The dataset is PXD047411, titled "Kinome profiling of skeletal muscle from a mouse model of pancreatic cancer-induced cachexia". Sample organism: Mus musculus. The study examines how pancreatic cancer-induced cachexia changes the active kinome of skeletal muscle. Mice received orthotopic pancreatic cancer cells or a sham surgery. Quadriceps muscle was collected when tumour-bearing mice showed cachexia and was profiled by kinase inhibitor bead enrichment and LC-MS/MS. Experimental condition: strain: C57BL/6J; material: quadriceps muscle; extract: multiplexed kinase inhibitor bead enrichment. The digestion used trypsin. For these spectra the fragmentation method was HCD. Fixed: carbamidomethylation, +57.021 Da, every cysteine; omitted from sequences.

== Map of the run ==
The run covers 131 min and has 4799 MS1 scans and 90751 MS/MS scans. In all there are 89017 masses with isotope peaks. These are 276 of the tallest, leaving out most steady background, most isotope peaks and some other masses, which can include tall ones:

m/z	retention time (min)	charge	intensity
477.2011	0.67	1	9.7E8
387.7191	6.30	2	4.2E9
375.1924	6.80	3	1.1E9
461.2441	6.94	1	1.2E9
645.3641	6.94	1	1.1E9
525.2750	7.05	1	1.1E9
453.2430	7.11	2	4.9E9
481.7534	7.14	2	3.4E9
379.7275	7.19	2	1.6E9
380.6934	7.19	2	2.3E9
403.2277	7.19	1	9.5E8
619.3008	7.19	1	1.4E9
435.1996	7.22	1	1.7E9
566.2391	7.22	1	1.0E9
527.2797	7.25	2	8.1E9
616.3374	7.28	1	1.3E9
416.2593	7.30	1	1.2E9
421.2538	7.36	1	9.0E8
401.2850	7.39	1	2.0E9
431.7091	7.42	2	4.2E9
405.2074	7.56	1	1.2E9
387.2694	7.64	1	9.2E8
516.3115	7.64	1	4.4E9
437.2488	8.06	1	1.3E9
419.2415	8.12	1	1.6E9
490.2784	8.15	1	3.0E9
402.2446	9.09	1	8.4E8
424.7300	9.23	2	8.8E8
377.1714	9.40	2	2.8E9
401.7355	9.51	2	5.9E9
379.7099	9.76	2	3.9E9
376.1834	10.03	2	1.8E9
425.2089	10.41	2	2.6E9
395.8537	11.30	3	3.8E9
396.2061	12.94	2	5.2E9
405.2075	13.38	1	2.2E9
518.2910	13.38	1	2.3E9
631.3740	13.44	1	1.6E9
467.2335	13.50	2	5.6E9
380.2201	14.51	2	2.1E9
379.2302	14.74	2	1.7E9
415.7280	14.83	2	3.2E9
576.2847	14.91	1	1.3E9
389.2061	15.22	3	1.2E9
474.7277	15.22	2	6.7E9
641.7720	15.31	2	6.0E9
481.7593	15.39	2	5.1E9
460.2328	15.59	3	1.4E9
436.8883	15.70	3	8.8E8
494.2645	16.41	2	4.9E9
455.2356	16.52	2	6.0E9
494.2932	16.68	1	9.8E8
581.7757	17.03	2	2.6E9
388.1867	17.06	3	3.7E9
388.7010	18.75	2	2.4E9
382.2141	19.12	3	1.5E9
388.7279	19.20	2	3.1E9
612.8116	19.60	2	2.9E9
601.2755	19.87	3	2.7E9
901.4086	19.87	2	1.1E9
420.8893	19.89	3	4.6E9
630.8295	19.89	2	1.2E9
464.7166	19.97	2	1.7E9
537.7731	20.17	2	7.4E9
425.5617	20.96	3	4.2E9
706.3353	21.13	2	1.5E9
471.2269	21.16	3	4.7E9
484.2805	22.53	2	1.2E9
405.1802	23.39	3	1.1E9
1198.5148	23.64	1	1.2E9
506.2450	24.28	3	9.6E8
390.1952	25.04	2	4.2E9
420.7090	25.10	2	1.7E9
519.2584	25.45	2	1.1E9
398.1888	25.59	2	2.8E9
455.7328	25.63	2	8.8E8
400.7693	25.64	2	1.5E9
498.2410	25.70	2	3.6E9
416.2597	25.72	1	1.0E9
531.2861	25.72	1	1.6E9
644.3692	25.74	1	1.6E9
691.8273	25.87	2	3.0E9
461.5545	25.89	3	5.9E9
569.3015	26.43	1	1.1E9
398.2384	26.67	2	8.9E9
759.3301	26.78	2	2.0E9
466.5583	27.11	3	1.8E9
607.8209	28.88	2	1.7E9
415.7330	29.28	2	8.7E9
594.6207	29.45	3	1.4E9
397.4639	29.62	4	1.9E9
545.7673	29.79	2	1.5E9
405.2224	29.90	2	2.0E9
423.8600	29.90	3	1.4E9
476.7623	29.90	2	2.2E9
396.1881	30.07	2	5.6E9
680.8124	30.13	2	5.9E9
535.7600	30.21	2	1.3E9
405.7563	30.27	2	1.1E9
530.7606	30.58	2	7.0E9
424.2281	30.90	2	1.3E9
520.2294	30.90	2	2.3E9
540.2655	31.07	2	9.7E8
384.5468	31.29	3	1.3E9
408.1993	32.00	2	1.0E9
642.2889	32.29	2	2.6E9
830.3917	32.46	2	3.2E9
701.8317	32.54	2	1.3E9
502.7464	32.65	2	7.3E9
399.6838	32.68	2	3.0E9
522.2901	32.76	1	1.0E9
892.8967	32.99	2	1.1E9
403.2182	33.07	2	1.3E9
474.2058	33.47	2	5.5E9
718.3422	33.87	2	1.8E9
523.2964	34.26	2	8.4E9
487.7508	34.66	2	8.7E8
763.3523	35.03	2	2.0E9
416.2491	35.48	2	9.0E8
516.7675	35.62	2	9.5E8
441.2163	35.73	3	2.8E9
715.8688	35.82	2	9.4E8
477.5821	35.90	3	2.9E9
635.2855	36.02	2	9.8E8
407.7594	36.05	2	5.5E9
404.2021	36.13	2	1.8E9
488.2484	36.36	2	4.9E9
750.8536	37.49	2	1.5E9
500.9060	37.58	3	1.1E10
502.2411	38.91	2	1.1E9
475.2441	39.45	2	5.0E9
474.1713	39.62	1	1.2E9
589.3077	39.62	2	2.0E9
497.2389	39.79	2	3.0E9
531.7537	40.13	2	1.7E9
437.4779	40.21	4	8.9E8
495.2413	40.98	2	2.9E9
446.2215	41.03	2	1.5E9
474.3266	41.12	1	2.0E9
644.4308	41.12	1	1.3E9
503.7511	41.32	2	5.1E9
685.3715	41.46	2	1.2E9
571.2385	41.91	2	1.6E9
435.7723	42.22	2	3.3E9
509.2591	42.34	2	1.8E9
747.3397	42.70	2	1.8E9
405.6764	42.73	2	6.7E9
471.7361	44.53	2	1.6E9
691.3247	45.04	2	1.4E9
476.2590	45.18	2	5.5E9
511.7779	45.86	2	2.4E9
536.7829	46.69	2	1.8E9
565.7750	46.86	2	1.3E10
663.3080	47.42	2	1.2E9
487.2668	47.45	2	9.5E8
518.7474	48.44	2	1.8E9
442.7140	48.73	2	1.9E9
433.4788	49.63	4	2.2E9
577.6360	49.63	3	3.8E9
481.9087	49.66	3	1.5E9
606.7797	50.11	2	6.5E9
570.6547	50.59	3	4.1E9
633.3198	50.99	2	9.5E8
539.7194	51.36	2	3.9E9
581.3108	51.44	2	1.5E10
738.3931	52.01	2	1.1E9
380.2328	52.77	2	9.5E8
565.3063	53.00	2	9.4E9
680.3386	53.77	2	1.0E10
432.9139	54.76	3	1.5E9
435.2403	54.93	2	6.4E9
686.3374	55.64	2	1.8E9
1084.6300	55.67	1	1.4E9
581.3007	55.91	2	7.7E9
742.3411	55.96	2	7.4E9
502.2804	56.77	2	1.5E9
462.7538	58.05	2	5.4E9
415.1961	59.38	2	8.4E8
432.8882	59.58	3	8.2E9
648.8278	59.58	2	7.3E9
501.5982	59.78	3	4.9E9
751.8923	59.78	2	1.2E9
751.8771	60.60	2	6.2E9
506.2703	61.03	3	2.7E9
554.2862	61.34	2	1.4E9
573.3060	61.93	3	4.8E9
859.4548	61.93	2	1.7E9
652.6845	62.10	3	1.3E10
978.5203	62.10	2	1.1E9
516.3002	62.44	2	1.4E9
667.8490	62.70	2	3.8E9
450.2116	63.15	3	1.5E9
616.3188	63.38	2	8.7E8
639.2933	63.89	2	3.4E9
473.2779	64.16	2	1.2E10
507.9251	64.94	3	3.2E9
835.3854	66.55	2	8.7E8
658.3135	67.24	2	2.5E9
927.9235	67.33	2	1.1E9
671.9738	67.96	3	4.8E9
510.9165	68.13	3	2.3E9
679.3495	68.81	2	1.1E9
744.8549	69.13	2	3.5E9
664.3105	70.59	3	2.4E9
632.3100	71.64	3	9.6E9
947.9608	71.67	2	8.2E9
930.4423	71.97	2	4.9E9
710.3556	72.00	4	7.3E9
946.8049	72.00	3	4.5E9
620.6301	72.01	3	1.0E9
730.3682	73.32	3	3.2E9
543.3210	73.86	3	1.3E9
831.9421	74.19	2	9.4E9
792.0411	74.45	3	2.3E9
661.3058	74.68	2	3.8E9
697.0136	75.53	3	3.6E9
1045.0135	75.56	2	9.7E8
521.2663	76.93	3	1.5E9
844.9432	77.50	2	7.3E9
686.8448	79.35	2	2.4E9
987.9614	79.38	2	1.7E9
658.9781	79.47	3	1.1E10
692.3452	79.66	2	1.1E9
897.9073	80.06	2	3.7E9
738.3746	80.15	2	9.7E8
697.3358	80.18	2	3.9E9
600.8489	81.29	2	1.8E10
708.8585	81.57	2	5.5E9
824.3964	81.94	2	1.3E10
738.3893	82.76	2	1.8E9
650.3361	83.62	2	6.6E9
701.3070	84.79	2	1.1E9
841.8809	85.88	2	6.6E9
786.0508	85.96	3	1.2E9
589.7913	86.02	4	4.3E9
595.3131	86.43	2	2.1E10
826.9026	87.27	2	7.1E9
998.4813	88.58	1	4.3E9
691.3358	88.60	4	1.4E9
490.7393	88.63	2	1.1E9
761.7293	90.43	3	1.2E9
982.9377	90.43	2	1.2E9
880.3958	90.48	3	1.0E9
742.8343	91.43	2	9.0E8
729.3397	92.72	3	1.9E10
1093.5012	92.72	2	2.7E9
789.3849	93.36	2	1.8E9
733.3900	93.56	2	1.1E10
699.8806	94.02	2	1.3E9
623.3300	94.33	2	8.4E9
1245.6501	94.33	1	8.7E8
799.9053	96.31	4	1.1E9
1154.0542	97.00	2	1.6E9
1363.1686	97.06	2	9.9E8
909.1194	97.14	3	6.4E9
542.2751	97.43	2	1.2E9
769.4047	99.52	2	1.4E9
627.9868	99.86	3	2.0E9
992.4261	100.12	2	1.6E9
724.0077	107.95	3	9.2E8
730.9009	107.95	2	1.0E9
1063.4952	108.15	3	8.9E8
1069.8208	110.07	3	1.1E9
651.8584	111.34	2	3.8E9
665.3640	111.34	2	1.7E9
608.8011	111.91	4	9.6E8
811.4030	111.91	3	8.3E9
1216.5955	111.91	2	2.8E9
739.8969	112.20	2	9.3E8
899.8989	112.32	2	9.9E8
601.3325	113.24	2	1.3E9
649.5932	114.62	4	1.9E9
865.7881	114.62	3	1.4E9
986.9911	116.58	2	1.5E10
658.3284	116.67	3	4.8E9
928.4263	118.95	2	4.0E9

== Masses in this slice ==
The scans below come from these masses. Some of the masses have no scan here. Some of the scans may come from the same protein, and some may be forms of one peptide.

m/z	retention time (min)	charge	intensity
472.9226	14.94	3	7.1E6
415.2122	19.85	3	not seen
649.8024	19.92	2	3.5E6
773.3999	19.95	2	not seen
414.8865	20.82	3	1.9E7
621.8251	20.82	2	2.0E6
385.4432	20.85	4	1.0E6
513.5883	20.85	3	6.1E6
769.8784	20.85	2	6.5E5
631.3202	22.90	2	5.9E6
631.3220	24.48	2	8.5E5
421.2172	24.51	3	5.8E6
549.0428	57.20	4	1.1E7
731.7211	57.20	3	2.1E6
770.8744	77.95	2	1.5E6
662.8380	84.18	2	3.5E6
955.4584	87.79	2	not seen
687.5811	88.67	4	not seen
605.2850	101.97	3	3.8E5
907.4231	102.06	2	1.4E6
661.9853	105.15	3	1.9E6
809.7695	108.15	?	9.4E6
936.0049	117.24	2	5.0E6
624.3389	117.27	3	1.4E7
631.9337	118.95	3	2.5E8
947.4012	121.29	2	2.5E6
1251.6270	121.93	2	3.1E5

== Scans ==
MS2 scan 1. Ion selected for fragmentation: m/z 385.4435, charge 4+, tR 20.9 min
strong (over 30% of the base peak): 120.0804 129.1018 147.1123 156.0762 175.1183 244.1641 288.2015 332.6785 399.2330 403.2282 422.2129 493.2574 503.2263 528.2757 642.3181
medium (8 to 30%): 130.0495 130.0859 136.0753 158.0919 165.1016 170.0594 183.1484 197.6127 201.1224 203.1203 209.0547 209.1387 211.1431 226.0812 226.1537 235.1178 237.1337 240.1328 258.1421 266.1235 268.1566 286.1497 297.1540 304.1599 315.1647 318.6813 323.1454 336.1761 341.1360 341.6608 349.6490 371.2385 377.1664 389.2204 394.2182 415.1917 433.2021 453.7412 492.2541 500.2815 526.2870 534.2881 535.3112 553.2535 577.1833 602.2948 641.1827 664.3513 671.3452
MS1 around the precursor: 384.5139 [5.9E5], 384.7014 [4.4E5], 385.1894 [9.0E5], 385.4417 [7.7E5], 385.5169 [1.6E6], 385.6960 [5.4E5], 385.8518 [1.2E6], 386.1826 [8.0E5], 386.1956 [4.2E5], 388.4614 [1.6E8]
Candidates:
- R[Methyl]VQHELEEAEER	probable, 85%
- none of these	outside chance, 15%
Peak labels:
y(1)-NH3	158.0919
y(1)	175.1183
b(4)++	268.1566
y(2)-H2O	286.1497
y(2)	304.1599
b(5)++	332.6785
b(6)++	389.2204
y(3)-H2O	415.1917
y(3)	433.2021
b(7)++	453.7412
b(4)	535.3112
b(5)	664.3513

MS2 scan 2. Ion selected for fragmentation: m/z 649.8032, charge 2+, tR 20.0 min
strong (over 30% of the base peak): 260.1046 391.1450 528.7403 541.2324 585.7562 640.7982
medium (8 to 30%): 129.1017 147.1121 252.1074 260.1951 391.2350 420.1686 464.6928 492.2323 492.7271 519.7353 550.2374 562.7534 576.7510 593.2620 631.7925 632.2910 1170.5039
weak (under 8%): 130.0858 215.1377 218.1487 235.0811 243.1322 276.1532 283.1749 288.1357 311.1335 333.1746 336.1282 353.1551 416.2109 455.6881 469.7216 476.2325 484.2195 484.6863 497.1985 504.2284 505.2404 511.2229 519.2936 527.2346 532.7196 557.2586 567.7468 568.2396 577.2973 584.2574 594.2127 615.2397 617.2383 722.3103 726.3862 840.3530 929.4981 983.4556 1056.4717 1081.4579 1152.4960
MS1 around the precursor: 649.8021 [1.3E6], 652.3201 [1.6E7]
Candidates: unknown

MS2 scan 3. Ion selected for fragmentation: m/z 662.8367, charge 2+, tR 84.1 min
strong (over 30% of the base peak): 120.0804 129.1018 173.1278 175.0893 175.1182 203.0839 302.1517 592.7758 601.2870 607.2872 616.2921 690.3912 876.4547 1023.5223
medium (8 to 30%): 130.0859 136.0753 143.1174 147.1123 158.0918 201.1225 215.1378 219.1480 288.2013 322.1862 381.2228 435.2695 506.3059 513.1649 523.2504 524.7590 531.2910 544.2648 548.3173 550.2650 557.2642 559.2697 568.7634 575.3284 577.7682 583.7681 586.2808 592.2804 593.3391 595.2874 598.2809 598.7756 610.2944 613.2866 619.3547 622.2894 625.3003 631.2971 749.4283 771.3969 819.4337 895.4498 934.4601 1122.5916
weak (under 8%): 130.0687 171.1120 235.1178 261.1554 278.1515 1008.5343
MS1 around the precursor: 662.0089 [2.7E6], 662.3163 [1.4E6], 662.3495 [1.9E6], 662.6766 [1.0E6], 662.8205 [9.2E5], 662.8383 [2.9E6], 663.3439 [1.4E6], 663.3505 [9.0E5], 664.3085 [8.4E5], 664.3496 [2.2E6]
Candidates:
- MAVFGEAAPYLR	secure, 99%
Peak labels:
immonium F	120.0804
immonium Y	136.0753
int(AV-CO)	143.1174
y(1)-NH3	158.0918
int(AV)	171.1120
a(2)	175.0893
y(1)	175.1182
b(2)	203.0839
y(2)	288.2013
b(3)	302.1517
y(4)-NH3	531.2910
y(4)	548.3173
y(5)	619.3547
y(6)	690.3912
y(7)	819.4337
y(8)	876.4547
y(9)	1023.5223
y(10)	1122.5916

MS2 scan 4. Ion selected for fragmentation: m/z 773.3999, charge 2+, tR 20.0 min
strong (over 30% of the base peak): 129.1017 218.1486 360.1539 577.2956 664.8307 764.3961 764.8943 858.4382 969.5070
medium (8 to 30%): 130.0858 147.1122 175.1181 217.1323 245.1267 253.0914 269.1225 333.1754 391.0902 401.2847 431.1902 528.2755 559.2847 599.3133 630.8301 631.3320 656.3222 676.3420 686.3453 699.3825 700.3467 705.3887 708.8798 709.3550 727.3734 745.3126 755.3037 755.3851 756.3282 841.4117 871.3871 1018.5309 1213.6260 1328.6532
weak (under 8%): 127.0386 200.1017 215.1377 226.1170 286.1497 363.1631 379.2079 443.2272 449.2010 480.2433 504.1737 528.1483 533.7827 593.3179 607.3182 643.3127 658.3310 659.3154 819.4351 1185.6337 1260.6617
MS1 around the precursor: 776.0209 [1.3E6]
Candidates:
- ERIEAQNKPFDAK	secure, 99%
Peak labels:
y(1)-H2O	129.1017
y(1)-NH3	130.0858
y(1)	147.1122
int(AQ)	200.1017
int(PF-CO)	217.1323
y(2)	218.1486
int(PF)	245.1267
b(2)-NH3	269.1225
b(2)	286.1497
y(3)	333.1754
int(PFD)	360.1539
int(PFDA)	431.1902
y(4)	480.2433
b(4)	528.2755
b(9)++	533.7827
y(5)-H2O	559.2847
y(5)	577.2956
b(5)	599.3133
b(10)++	607.3182
y(11)++	630.8301
y(11)++ 13C	631.3320
b(11)-NH3++	656.3222
b(11)++	664.8307
b(12)++	700.3467
y(6)	705.3887
y(12)++	708.8798
b(6)-H2O	709.3550
b(6)	727.3734
prec-H2O++	764.3961
prec-NH3++	764.8943
y(7)	819.4351
b(7)	841.4117
b(8)	969.5070
y(9)	1018.5309
a(10)	1185.6337
b(10)	1213.6260
y(11)	1260.6617
b(11)	1328.6532

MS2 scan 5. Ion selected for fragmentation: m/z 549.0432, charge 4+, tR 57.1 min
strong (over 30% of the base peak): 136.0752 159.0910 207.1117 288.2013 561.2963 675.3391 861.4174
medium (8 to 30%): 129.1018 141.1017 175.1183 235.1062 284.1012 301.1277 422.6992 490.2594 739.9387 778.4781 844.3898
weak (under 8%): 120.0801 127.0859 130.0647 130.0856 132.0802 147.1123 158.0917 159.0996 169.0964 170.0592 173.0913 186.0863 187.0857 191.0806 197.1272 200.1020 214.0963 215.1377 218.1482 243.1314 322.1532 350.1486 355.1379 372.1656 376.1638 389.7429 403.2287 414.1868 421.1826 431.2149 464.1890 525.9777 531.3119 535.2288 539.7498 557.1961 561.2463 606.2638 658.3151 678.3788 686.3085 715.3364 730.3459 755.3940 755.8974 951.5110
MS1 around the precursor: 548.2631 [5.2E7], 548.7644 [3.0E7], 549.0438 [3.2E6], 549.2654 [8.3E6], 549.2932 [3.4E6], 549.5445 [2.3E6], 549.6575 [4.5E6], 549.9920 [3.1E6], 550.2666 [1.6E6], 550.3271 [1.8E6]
Candidates:
- IEAQNKPFDAKSSVFVVDAK	probable, 90%
Peak labels:
immonium F	120.0801
y(1)-H2O	129.1018
y(1)-NH3	130.0856
y(1)	147.1123
a(2)	215.1377
y(2)	218.1482
b(2)	243.1314
y(5)	531.3119
y(6)	678.3788
y(14)++	755.3940
y(14)++ 13C	755.8974
y(9)	951.5110
Probable co-eluting peptide: AYWNASDLR, 2+, precursor 548.26. Ions: y(1) 175.1183, b(2) 235.1062, y(2) 288.2013, y(3) 403.2287, b(3) 421.1826, y(4) 490.2594, b(4) 535.2288, y(5) 561.2963, b(5) 606.2638, y(6) 675.3391, y(7) 861.4174

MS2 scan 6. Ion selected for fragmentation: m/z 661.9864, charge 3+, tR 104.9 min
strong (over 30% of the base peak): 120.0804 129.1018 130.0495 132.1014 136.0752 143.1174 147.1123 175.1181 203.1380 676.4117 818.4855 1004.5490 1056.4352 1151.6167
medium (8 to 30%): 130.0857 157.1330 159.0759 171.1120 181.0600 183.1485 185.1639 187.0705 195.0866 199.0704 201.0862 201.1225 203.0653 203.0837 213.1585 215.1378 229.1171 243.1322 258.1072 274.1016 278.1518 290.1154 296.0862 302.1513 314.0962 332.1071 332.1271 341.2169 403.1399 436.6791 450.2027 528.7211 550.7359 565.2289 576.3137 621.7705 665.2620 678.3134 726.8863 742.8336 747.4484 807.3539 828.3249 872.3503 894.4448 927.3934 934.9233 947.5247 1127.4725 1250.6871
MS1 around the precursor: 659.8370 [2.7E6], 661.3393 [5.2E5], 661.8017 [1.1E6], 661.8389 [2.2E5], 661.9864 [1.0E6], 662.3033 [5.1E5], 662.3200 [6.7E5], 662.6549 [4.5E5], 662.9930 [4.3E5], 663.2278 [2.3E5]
Candidates:
- [Acetyl]-SSDAEMAVFGEAAPYLRK	secure, 99%
Peak labels:
immonium F	120.0804
y(1)-H2O	129.1018
b(1)	130.0495
y(1)-NH3	130.0857
immonium Y	136.0752
int(AV-CO)	143.1174
y(1)	147.1123
int(DA-CO)	159.0759
int(AV)	171.1120
int(DA)	187.0705
b(2)-H2O	199.0704
int(AE)	201.0862
int(SD)	203.0653
int(MA)	203.0837
int(GEA)	258.1072
int(SDA)	274.1016
int(MAV)	302.1513
b(3)-H2O	314.0962
b(3)	332.1071
int(AEM)	332.1271
b(4)	403.1399
y(10)++	576.3137
y(5)	676.4117
y(13)++	726.8863
y(6)	747.4484
y(7)	818.4855
y(8)	947.5247
y(9)	1004.5490
y(10)	1151.6167
y(11)	1250.6871

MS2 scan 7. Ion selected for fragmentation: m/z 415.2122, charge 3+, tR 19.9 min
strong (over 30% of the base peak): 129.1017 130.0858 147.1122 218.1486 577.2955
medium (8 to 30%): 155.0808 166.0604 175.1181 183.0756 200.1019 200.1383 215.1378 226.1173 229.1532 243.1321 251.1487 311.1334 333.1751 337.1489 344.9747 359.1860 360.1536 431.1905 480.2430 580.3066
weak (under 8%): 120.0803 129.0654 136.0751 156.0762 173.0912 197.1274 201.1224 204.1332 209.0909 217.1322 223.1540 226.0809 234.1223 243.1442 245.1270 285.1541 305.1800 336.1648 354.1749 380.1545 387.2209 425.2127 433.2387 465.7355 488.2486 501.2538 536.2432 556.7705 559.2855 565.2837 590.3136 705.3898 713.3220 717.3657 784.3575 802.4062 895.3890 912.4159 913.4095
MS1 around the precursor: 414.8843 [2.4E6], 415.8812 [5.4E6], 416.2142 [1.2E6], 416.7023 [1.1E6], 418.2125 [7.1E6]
Relative to scan 4, this peptide measures about 302.17 Da lighter. Shared peaks include that scan's y(1), y(2), y(3), y(4), y(5) and y(6).
Candidates:
- IEAQN[Ammonia-loss]KPFDAK	favoured, 65%
- IEAQ[Ammonia-loss]NKPFDAK	outside chance, 10%
- none of these	outside chance, 25%
The peaks do not settle the modification site.
Peak labels (top candidate):
immonium F	120.0803
y(1)-H2O	129.1017
y(1)-NH3	130.0858
y(1)	147.1122
y(2)-H2O	200.1383
y(2)-NH3	201.1224
a(2)	215.1378
y(2)	218.1486
b(2)	243.1321
y(3)	333.1751
int(QN[Ammonia-loss]K)	354.1749
int(PFD)	360.1536
int(AQN[Ammonia-loss]K)	425.2127
int(PFDA)	431.1905
y(8)++	465.7355
y(4)	480.2430
int(KPFD)	488.2486
y(9)++	501.2538
y(10)-H2O++	556.7705
y(5)-H2O	559.2855
y(5)	577.2955
y(6)	705.3898
y(7)	802.4062

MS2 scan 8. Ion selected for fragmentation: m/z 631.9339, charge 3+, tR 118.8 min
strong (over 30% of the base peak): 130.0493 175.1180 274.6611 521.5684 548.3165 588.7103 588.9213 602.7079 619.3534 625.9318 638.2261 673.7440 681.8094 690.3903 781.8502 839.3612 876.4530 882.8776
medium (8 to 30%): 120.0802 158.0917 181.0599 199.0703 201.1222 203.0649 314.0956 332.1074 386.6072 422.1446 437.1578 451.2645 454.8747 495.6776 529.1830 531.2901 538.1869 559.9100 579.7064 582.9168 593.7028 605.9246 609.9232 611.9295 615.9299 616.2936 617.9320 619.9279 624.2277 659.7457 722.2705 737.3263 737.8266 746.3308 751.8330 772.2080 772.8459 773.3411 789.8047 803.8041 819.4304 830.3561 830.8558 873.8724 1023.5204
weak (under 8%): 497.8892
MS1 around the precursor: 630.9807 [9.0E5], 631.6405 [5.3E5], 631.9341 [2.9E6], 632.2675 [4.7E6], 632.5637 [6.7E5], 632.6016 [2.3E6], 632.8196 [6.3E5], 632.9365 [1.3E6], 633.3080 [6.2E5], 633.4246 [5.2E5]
Candidates:
- SS[Phospho]DAEMAVFGEAAPYLR	uncertain, 45%
- S[Phospho]SDAEMAVFGEAAPYLR	uncertain, 40%
- none of these	outside chance, 15%
The peaks do not settle the modification site.
Peak labels (top candidate):
immonium F	120.0802
y(1)-NH3	158.0917
y(1)	175.1180
y(4)++	274.6611
y(3)	451.2645
y(4)-NH3	531.2901
y(4)	548.3165
y(5)	619.3534
prec-H2O+++	625.9318
y(6)	690.3903
y(7)	819.4304
y(8)	876.4530
y(9)	1023.5204

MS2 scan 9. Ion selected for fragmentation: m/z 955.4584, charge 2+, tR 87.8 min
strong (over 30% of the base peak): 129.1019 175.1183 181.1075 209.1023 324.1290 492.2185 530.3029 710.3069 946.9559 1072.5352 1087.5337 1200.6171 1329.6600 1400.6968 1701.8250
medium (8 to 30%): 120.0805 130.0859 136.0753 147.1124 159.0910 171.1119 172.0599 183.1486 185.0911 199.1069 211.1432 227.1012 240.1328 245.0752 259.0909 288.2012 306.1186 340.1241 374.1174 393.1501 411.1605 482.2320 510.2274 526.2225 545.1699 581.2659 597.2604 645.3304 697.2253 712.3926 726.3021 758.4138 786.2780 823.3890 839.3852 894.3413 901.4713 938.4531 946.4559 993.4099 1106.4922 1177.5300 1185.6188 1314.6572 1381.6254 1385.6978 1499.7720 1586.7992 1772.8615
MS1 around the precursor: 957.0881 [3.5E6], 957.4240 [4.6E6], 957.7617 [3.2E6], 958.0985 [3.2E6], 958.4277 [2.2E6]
Candidates: unassigned

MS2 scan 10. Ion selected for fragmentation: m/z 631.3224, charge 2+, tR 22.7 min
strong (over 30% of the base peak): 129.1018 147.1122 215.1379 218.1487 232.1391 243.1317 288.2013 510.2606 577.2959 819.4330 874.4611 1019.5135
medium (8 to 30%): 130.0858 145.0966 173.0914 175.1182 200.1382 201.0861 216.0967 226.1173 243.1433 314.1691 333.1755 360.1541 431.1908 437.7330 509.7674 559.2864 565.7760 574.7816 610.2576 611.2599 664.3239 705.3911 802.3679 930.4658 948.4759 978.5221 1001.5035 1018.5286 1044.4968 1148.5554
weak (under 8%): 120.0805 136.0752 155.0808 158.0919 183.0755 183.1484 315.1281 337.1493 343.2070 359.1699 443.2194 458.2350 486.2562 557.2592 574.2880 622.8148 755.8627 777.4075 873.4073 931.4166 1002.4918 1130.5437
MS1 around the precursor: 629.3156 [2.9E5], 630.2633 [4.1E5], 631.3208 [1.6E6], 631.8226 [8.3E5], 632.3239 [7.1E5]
Relative to scan 4, the neutral mass is about 284.15 Da lighter. Recurring here: scan 4's y(1), y(2), y(3), y(5), y(6) and y(7). Shifted by that mass: scan 4's b(7) to 557.2592 (b(5) here), b(11) to 1044.4968 (b(9) here).
Candidates:
- IEAQ[Deamidated]NKPFDAK	secure, 99%
Peak labels:
immonium F	120.0805
y(1)-H2O	129.1018
y(1)-NH3	130.0858
y(1)	147.1122
int(EA-CO)	173.0914
int(EA-H2O)	183.0755
y(2)-H2O	200.1382
int(EA)	201.0861
a(2)	215.1379
y(2)	218.1487
b(2)	243.1317
int(NK)	243.1433
b(3)	314.1691
int(AQ[Deamidated]N)	315.1281
y(3)	333.1755
int(PFD)	360.1541
int(PFDA)	431.1908
y(9)++	510.2606
b(5)	557.2592
y(5)-H2O	559.2864
y(10)-H2O++	565.7760
y(10)++	574.7816
y(5)	577.2959
prec-NH3++	622.8148
y(6)	705.3911
y(7)	819.4330
y(8)-H2O	930.4658
y(8)	948.4759
y(9)-H2O	1001.5035
y(9)-NH3	1002.4918
y(9)	1019.5135
b(9)	1044.4968
y(10)-H2O	1130.5437
y(10)	1148.5554

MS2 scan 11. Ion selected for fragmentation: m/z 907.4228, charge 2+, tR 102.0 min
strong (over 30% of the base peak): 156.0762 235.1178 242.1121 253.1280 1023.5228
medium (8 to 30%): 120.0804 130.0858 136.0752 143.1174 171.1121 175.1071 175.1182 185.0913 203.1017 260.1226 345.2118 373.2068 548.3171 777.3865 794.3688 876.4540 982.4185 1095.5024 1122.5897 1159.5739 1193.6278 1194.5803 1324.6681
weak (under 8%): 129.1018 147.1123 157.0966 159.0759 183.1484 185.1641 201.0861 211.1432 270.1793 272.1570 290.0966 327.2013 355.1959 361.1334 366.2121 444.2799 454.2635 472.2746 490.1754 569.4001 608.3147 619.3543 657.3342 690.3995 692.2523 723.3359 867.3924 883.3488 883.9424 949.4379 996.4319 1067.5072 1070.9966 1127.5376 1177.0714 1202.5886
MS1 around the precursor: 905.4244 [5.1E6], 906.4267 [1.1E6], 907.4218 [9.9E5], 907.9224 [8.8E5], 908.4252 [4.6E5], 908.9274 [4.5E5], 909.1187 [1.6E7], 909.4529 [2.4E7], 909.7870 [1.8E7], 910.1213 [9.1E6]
Against scan 3, this peptide measures about 489.17 Da heavier. Recurring here: that scan's y(1), y(4), y(5), y(8), y(9) and y(10). Shifted by that mass: scan 3's b(2) to 692.2523 (b(7) here).
Candidates:
- SSDAEMAVFGEAAPYLR	secure, 99%
Peak labels:
immonium F	120.0804
immonium Y	136.0752
y(1)	175.1182
b(3)	290.0966
b(4)	361.1334
b(5)	490.1754
y(4)	548.3171
y(5)	619.3543
b(7)	692.2523
y(8)	876.4540
y(9)	1023.5228
y(10)	1122.5897
y(11)	1193.6278
y(12)	1324.6681

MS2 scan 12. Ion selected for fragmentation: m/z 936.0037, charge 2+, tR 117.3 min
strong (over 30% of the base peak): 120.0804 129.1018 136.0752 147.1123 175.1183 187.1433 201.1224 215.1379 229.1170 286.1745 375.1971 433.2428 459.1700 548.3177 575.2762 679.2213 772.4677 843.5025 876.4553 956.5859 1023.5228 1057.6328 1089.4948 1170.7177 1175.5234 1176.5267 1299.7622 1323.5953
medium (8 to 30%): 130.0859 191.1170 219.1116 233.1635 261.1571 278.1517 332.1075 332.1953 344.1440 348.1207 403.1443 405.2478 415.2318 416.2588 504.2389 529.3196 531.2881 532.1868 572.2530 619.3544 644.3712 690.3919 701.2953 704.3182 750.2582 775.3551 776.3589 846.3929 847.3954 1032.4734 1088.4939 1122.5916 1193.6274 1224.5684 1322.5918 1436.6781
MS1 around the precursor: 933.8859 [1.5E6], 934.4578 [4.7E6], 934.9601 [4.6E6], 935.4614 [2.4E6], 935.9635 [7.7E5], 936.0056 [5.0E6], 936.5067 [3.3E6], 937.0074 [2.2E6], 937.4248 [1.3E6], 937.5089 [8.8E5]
Candidates:
- DIDDLELTLT[Dehydrated]KVEKEK	uncertain, 45%
- DIDDLELTLTKVEKE[Dehydrated]K	outside chance, 20%
- DIDDLELTLTKVE[Dehydrated]KEK	outside chance, 20%
The peaks do not settle the modification site.
Peak labels (top candidate):
y(1)-H2O	129.1018
y(1)-NH3	130.0859
y(1)	147.1123
a(2)	201.1224
b(2)	229.1170
b(3)	344.1440
b(4)	459.1700
y(9)++	529.3196
b(5)	572.2530
b(6)	701.2953
y(7)	843.5025
y(8)	956.5859
y(9)	1057.6328
y(10)	1170.7177
y(11)	1299.7622

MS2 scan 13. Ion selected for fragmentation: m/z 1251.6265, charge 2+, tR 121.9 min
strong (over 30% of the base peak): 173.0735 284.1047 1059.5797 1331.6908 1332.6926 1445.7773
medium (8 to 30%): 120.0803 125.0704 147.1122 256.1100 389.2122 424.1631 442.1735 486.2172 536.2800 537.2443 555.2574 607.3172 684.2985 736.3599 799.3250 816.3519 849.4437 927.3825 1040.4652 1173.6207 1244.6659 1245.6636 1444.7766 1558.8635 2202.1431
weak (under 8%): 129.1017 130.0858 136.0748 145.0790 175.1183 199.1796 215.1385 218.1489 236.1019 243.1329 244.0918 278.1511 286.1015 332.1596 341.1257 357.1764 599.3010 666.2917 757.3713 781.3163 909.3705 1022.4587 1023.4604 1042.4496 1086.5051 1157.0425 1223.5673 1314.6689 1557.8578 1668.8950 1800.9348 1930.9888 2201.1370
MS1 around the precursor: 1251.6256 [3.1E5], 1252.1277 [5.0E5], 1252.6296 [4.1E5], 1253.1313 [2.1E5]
Candidates:
- MQ[Deamidated]GTLEDQIIQANPLLEAFGNAK	uncertain, 40%
- MQGTLEDQIIQ[Deamidated]ANPLLEAFGNAK	outside chance, 25%
- MQGTLEDQ[Deamidated]IIQANPLLEAFGNAK	outside chance, 20%
- MQGTLEDQIIQANPLLEAFGNAK via the M+1 peak	outside chance, 5%
A deamidated peptide is hard to tell from a heavier isotope of the unmodified one.
Peak labels (top candidate):
immonium F	120.0803
y(1)-H2O	129.1017
y(1)-NH3	130.0858
y(1)	147.1122
y(2)	218.1489
int(DQI)	357.1764
y(4)	389.2122
int(LEDQ)	486.2172
y(5)	536.2800
y(6)	607.3172
y(7)	736.3599
y(8)	849.4437
y(10)	1059.5797
y(11)	1173.6207
y(12)	1244.6659
y(12) 13C	1245.6636

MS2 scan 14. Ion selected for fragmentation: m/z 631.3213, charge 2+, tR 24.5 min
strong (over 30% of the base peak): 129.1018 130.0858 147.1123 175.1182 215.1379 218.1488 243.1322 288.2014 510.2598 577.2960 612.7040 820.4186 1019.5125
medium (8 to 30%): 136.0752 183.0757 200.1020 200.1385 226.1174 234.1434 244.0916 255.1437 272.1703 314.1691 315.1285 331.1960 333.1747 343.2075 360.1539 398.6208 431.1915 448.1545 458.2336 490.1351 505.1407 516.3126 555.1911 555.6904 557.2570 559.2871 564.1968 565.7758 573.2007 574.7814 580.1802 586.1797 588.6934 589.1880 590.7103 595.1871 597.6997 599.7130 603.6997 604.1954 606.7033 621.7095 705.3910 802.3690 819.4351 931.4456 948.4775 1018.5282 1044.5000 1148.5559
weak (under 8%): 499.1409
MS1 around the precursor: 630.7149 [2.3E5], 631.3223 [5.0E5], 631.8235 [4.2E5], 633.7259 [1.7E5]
The same precursor as scan 10, but 2 min later. A modification may sit on another residue here, which would move the fragments between the two sites. Recurring here: that scan's y(3), y(5), y(6), y(8), y(9), y(9)++, y(10) and y(10)++.
Candidates:
- IEAQN[Deamidated]KPFDAK	probable, 95%
Peak labels:
y(1)-H2O	129.1018
y(1)-NH3	130.0858
y(1)	147.1123
int(AQ)	200.1020
y(2)-H2O	200.1385
a(2)	215.1379
y(2)	218.1488
b(2)	243.1322
int(QN[Deamidated])	244.0916
b(3)	314.1691
int(AQN[Deamidated])	315.1285
y(3)	333.1747
int(PFD)	360.1539
int(PFDA)	431.1915
y(9)++	510.2598
b(5)	557.2570
y(5)-H2O	559.2871
y(10)-H2O++	565.7758
y(10)++	574.7814
y(5)	577.2960
y(6)	705.3910
y(7)	820.4186
y(8)-NH3	931.4456
y(8)	948.4775
y(9)	1019.5125
b(9)	1044.5000
y(10)	1148.5559

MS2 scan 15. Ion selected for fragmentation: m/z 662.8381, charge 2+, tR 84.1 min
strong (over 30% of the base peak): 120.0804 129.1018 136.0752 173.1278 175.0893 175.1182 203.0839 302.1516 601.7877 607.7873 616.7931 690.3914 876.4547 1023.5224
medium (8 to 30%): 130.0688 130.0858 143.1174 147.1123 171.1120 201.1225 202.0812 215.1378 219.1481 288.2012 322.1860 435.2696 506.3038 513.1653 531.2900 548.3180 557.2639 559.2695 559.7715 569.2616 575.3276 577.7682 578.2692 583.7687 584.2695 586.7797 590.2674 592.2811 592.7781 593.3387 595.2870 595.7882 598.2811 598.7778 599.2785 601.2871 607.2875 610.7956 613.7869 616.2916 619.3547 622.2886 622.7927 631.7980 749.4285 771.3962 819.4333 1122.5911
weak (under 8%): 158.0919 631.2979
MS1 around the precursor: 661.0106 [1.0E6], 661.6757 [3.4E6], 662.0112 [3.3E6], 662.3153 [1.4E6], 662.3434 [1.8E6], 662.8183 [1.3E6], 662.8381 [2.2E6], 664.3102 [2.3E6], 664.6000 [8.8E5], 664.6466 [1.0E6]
The same precursor as scan 3 and at about the same time. The peaks in common include scan 3's y(2), y(4), y(5), y(6), y(7), y(8), y(9) and y(10).
Candidates:
- MAVFGEAAPYLR	secure, 99%
Peak labels:
immonium F	120.0804
immonium Y	136.0752
int(AV-CO)	143.1174
y(1)-NH3	158.0919
int(AV)	171.1120
a(2)	175.0893
y(1)	175.1182
b(2)	203.0839
y(2)	288.2012
b(3)	302.1516
y(4)-NH3	531.2900
y(4)	548.3180
y(5)	619.3547
y(6)	690.3914
y(7)	819.4333
y(8)	876.4547
y(9)	1023.5224
y(10)	1122.5911

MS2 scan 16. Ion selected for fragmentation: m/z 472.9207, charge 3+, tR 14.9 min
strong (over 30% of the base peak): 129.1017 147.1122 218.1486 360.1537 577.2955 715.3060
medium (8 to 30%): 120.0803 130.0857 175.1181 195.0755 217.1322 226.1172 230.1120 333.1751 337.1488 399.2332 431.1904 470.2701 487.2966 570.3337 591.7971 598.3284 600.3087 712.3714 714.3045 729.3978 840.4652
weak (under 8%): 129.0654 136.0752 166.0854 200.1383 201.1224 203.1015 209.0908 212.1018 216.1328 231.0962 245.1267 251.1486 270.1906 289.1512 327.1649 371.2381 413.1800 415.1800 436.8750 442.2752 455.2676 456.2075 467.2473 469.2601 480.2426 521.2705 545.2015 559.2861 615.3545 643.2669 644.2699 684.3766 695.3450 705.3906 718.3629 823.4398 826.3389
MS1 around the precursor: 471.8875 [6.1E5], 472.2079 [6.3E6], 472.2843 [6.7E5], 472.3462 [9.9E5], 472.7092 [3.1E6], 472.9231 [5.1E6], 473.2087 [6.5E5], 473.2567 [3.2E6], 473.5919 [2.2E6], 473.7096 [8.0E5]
Compared with scan 4, the neutral mass is about 129.04 Da lighter. The peaks in common include scan 4's y(1), y(2), y(3), y(4), y(5) and y(6). Shifted by that mass: scan 4's b(4) to 399.2332 (b(3) here), b(5) to 470.2701 (b(4) here), b(6) to 598.3284 (b(5) here), b(7) to 712.3714 (b(6) here), b(8) to 840.4652 (b(7) here).
Candidates:
- RIEAQNKPFDAK	secure, 99%
Peak labels:
immonium F	120.0803
y(1)-H2O	129.1017
y(1)-NH3	130.0857
y(1)	147.1122
y(2)-H2O	200.1383
y(2)-NH3	201.1224
int(PF-CO)	217.1322
y(2)	218.1486
int(PF)	245.1267
b(2)	270.1906
y(5)++	289.1512
y(3)	333.1751
int(PFD)	360.1537
a(3)	371.2381
b(3)	399.2332
int(PFDA)	431.1904
a(4)	442.2752
prec-NH3+++	467.2473
b(8)++	469.2601
b(4)	470.2701
y(4)	480.2426
y(5)-H2O	559.2861
a(5)	570.3337
y(5)	577.2955
b(10)-NH3++	591.7971
b(5)	598.3284
b(10)++	600.3087
a(6)	684.3766
b(6)-NH3	695.3450
y(6)	705.3906
b(6)	712.3714
b(7)-NH3	823.4398
b(7)	840.4652

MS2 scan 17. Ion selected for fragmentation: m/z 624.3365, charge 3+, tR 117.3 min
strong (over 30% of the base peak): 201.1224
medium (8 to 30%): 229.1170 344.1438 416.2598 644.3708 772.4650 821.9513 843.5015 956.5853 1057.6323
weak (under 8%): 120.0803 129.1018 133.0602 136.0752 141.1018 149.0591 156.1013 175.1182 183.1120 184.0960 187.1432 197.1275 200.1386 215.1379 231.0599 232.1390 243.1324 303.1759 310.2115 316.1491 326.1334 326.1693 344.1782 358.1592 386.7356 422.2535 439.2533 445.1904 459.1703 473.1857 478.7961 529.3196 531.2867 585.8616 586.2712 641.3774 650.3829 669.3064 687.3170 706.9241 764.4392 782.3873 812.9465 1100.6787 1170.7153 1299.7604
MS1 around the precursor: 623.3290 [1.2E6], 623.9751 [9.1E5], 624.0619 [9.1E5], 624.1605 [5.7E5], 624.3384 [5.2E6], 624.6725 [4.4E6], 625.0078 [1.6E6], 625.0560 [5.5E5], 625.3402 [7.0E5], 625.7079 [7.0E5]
Candidates:
- DIDDLELTLT[Dehydrated]KVEKEK	uncertain, 45%
- DIDDLELTLTKVEKE[Dehydrated]K	outside chance, 20%
- DIDDLELTLTKVE[Dehydrated]KEK	outside chance, 20%
- none of these	outside chance, 15%
The peaks do not settle the modification site.
Peak labels (top candidate):
y(1)-H2O	129.1018
int(LT-CO)	187.1432
int(LT[Dehydrated])	197.1275
a(2)	201.1224
int(LT)	215.1379
b(2)	229.1170
a(3)	316.1491
b(3)-H2O	326.1334
b(3)	344.1438
y(7)++	422.2535
b(4)	459.1703
y(8)++	478.7961
y(9)++	529.3196
y(10)++	585.8616
y(11)-H2O++	641.3774
y(11)++	650.3829
y(12)++	706.9241
y(13)++	764.4392
y(14)-H2O++	812.9465
y(14)++	821.9513
y(7)	843.5015
y(8)	956.5853
y(9)	1057.6323
y(10)	1170.7153
y(11)	1299.7604

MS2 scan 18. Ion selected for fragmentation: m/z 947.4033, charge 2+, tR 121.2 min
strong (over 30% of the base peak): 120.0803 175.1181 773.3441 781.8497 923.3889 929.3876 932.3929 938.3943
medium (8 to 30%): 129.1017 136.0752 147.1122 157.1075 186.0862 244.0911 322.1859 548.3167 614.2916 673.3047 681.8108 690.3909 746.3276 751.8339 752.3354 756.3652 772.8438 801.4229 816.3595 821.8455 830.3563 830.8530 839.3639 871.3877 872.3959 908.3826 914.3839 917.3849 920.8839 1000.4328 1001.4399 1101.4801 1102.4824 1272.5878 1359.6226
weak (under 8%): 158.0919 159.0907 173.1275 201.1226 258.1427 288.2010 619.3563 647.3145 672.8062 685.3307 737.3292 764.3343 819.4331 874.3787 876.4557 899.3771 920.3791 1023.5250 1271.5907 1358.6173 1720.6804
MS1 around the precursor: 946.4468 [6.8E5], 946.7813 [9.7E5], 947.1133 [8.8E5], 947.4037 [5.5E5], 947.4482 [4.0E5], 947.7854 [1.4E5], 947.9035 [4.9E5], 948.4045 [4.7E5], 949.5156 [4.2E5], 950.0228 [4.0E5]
Compared with scan 11, the neutral mass is about 79.96 Da heavier. The peaks in common include scan 11's y(1), y(4), y(5), y(8) and y(9).
Candidates:
- S[Phospho]SDAEMAVFGEAAPYLR	uncertain, 55%
- SS[Phospho]DAEMAVFGEAAPYLR	outside chance, 10%
- none of these	outside chance, 35%
The peaks do not settle the modification site.
Peak labels (top candidate):
immonium F	120.0803
immonium Y	136.0752
y(1)-H2O	157.1075
y(1)-NH3	158.0919
y(1)	175.1181
y(2)	288.2010
y(4)	548.3167
y(5)	619.3563
y(6)	690.3909
y(7)-H2O	801.4229
y(7)	819.4331
y(8)	876.4557
b(9)-H3PO4	920.3791
prec-H2O++	938.3943
y(9)	1023.5250

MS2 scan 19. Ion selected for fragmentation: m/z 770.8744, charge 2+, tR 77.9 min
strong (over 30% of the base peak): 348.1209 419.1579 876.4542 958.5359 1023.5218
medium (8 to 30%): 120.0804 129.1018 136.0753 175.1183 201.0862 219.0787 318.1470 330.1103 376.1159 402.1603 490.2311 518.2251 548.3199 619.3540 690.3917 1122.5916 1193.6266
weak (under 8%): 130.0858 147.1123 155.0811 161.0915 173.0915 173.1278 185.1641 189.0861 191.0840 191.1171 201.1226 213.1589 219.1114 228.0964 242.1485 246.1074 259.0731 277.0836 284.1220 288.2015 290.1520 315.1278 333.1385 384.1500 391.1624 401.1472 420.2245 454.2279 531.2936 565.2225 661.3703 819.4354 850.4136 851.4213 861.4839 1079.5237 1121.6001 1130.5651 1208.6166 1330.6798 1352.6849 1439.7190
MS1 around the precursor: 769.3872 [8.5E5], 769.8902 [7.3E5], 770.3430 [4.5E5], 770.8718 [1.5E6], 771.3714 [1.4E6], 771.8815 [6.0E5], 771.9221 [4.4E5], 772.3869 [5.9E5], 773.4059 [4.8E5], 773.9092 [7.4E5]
Relative to scan 15, the neutral mass is about 216.07 Da heavier. The peaks in common include that scan's y(2), y(4), y(5), y(6), y(7), y(8), y(9) and y(10). Moved by the same mass: that scan's b(2) to 419.1579 (b(4) here), b(3) to 518.2251 (b(5) here).
Candidates:
- AEM[Oxidation]AVFGEAAPYLR	secure, 99%
Peak labels:
immonium F	120.0804
immonium Y	136.0753
a(2)	173.0915
y(1)	175.1183
int(M[Oxidation]A-CO)	191.0840
b(2)	201.0862
int(M[Oxidation]A)	219.0787
int(EM[Oxidation]-H2O)	259.0731
int(EM[Oxidation])	277.0836
b(3)-CH4SO	284.1220
y(2)	288.2015
int(M[Oxidation]AV)	318.1470
b(3)-H2O	330.1103
b(3)	348.1209
a(4)	391.1624
b(4)-H2O	401.1472
b(4)	419.1579
b(5)-CH4SO	454.2279
a(5)	490.2311
b(5)	518.2251
y(4)-NH3	531.2936
y(4)	548.3199
y(5)	619.3540
y(6)	690.3917
y(7)	819.4354
y(8)	876.4542
y(9)	1023.5218
y(10)	1122.5916
y(11)	1193.6266

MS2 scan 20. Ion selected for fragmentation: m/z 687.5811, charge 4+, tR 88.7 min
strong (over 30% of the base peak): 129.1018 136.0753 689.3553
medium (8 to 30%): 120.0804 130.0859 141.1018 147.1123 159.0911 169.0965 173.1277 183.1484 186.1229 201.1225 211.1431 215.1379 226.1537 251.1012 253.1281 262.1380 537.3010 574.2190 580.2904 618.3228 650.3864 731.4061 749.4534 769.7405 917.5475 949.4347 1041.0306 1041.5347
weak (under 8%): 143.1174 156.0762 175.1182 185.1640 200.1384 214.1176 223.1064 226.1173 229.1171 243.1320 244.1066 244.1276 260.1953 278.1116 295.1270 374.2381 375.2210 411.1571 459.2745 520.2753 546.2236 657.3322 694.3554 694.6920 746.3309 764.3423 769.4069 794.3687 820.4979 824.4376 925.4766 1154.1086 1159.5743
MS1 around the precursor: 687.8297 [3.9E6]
Candidates:
- FDKIEDMAMMTHLHEPAVLYNLK via the M+1 peak	probable, 90%
Peak labels:
immonium F	120.0804
y(1)-H2O	129.1018
y(1)-NH3	130.0859
immonium Y	136.0753
y(1)	147.1123
b(4)-NH3++	244.1276
y(2)	260.1953
y(3)	374.2381
y(8)++	459.2745
y(4)-NH3	520.2753
y(4)	537.3010
y(5)	650.3864
y(6)	749.4534
y(14)-H2O++	824.4376
y(8)	917.5475
y(16)-H2O++	925.4766

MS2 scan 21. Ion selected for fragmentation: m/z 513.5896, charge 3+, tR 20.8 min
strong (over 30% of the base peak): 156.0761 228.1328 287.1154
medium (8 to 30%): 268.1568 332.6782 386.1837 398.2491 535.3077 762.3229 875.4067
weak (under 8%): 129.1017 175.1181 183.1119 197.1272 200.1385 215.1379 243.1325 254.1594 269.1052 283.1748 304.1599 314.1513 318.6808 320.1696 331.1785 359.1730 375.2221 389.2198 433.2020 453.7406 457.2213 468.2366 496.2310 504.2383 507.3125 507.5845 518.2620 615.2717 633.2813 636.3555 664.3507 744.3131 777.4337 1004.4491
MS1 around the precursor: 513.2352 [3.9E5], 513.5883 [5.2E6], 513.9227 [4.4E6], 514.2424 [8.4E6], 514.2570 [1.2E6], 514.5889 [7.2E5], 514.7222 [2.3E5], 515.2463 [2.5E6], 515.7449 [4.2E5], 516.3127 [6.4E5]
Same neutral mass as scan 1, in a different charge state and at about the same time. Recurring here: that scan's b(4)++, b(5), b(5)++, b(6)++, b(7)++, y(1), y(2) and y(3).
Candidates:
- R[Methyl]VQHELEEAEER	probable, 85%
- none of these	outside chance, 15%
Peak labels:
y(1)	175.1181
b(4)++	268.1568
y(2)	304.1599
b(5)++	332.6782
b(6)++	389.2198
b(3)	398.2491
y(3)	433.2020
b(7)++	453.7406
y(4)	504.2383
a(4)	507.3125
prec-H2O+++	507.5845
b(8)++	518.2620
b(4)	535.3077
y(5)-H2O	615.2717
y(5)	633.2813
a(5)	636.3555
b(5)	664.3507
y(6)-H2O	744.3131
y(6)	762.3229
b(6)	777.4337
y(7)	875.4067
y(8)	1004.4491

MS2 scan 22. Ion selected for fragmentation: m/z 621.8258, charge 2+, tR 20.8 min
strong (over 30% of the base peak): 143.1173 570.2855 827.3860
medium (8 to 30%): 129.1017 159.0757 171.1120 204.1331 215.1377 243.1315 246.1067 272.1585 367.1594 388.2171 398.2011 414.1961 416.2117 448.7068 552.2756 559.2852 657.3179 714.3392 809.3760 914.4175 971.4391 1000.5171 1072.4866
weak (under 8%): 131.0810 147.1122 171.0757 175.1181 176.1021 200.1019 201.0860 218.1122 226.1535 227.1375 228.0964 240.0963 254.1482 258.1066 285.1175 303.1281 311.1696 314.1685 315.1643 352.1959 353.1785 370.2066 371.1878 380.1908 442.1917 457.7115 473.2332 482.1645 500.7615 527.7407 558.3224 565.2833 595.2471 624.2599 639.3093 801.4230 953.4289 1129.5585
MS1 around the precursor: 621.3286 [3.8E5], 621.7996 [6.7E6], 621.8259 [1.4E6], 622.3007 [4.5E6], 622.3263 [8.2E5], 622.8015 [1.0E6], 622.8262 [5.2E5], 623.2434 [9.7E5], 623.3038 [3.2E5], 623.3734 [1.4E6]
Candidates:
- IEAQNKPFD[Dehydrated]AK	uncertain, 40%
- none of these	uncertain, 60%
Peak labels:
y(1)-H2O	129.1017
y(1)	147.1122
a(2)	215.1377
b(2)	243.1315
b(3)	314.1685
y(3)	315.1643
y(9)++	500.7615
y(5)	559.2852
y(10)++	565.2833
y(7)	801.4230
y(9)	1000.5171
y(10)	1129.5585

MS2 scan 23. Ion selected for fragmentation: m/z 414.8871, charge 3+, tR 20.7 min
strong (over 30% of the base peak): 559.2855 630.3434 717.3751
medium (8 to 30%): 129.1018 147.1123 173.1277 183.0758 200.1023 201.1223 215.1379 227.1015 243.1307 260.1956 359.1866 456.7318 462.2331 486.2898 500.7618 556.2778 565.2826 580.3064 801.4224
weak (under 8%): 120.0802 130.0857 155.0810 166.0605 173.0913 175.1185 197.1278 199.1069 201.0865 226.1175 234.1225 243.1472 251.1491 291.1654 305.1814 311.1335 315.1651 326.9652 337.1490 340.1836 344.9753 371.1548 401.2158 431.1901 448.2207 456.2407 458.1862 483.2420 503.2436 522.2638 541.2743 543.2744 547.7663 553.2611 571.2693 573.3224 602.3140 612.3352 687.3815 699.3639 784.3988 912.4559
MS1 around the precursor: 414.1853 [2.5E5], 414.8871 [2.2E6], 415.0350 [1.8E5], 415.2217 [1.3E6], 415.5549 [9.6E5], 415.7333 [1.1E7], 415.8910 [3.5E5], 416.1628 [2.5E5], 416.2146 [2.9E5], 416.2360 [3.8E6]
Against scan 14, the neutral mass is about 18.99 Da lighter. Shared peaks include that scan's b(2) and y(1). Shifted by that mass, divided by the ion's charge: that scan's y(7) to 801.4224, y(9)++ to 500.7618, y(10)++ to 565.2826.
Candidates:
- IEAQNKPFD[Dehydrated]AK	probable, 90%
Peak labels:
immonium F	120.0802
y(1)-H2O	129.1018
y(1)-NH3	130.0857
y(1)	147.1123
y(2)-NH3	201.1223
a(2)	215.1379
b(2)	243.1307
y(3)	315.1651
y(7)++	401.2158
y(8)-NH3++	456.7318
y(4)	462.2331
y(9)++	500.7618
y(5)-H2O	541.2743
y(5)	559.2855
y(10)++	565.2826
y(6)	687.3815
y(7)-NH3	784.3988
y(7)	801.4224
y(8)-NH3	912.4559

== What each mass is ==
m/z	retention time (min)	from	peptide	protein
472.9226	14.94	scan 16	RIEAQNKPFDAK	Myh4 (or a close relative)
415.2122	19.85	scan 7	IEAQN[Ammonia-loss]KPFDAK (uncertain)	Myh4 (or a close relative), if the peptide is right
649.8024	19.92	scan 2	no label	-
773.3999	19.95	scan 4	ERIEAQNKPFDAK	Myh4 (or a close relative)
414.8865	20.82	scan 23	IEAQNKPFD[Dehydrated]AK	Myh4 (or a close relative)
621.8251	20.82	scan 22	IEAQNKPFD[Dehydrated]AK (only a guess)	Myh4 (or a close relative), if the peptide is right
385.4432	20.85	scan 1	R[Methyl]VQHELEEAEER	a variant or close relative of Myh4
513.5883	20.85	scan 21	R[Methyl]VQHELEEAEER	a variant or close relative of Myh4
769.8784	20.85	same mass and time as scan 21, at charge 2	R[Methyl]VQHELEEAEER	a variant or close relative of Myh4
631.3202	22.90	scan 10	IEAQ[Deamidated]NKPFDAK	Myh4 (or a close relative)
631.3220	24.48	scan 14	IEAQN[Deamidated]KPFDAK	Myh4 (or a close relative)
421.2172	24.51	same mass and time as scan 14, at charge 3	IEAQN[Deamidated]KPFDAK	Myh4 (or a close relative)
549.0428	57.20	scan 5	IEAQNKPFDAKSSVFVVDAK	Myh4 (or a close relative)
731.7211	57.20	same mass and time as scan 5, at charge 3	IEAQNKPFDAKSSVFVVDAK	Myh4 (or a close relative)
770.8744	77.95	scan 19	AEM[Oxidation]AVFGEAAPYLR	Myh4 (or a close relative)
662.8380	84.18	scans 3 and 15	MAVFGEAAPYLR	Myh4 (or a close relative)
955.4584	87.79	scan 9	no label	-
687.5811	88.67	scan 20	FDKIEDMAMMTHLHEPAVLYNLK via the M+1 peak	a variant or close relative of Myh4
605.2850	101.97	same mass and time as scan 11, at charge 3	SSDAEMAVFGEAAPYLR	Myh4 (or a close relative)
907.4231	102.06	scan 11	SSDAEMAVFGEAAPYLR	Myh4 (or a close relative)
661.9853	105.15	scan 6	[Acetyl]-SSDAEMAVFGEAAPYLRK	Myh4 (or a close relative)
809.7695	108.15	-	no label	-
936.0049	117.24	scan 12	DIDDLELTLT[Dehydrated]KVEKEK (site uncertain)	a variant or close relative of Myh4
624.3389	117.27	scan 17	DIDDLELTLT[Dehydrated]KVEKEK (site uncertain)	a variant or close relative of Myh4
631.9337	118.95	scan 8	SS[Phospho]DAEMAVFGEAAPYLR (only a guess)	Myh4 (or a close relative), if the peptide is right
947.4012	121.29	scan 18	S[Phospho]SDAEMAVFGEAAPYLR (uncertain)	Myh4 (or a close relative), if the peptide is right
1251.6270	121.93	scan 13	MQ[Deamidated]GTLEDQIIQANPLLEAFGNAK (uncertain)	a variant or close relative of Myh4

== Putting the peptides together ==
- Scans 1, 3, 4, 5, 6, 10, 11, 12, 13, 14, 15, 16, 17, 19, 20, 21 and 23: 12 peptides of Myosin-4 (Myh4, Q5SX39) or of its close relatives. Scans 7, 8, 18 and 22 may belong here too.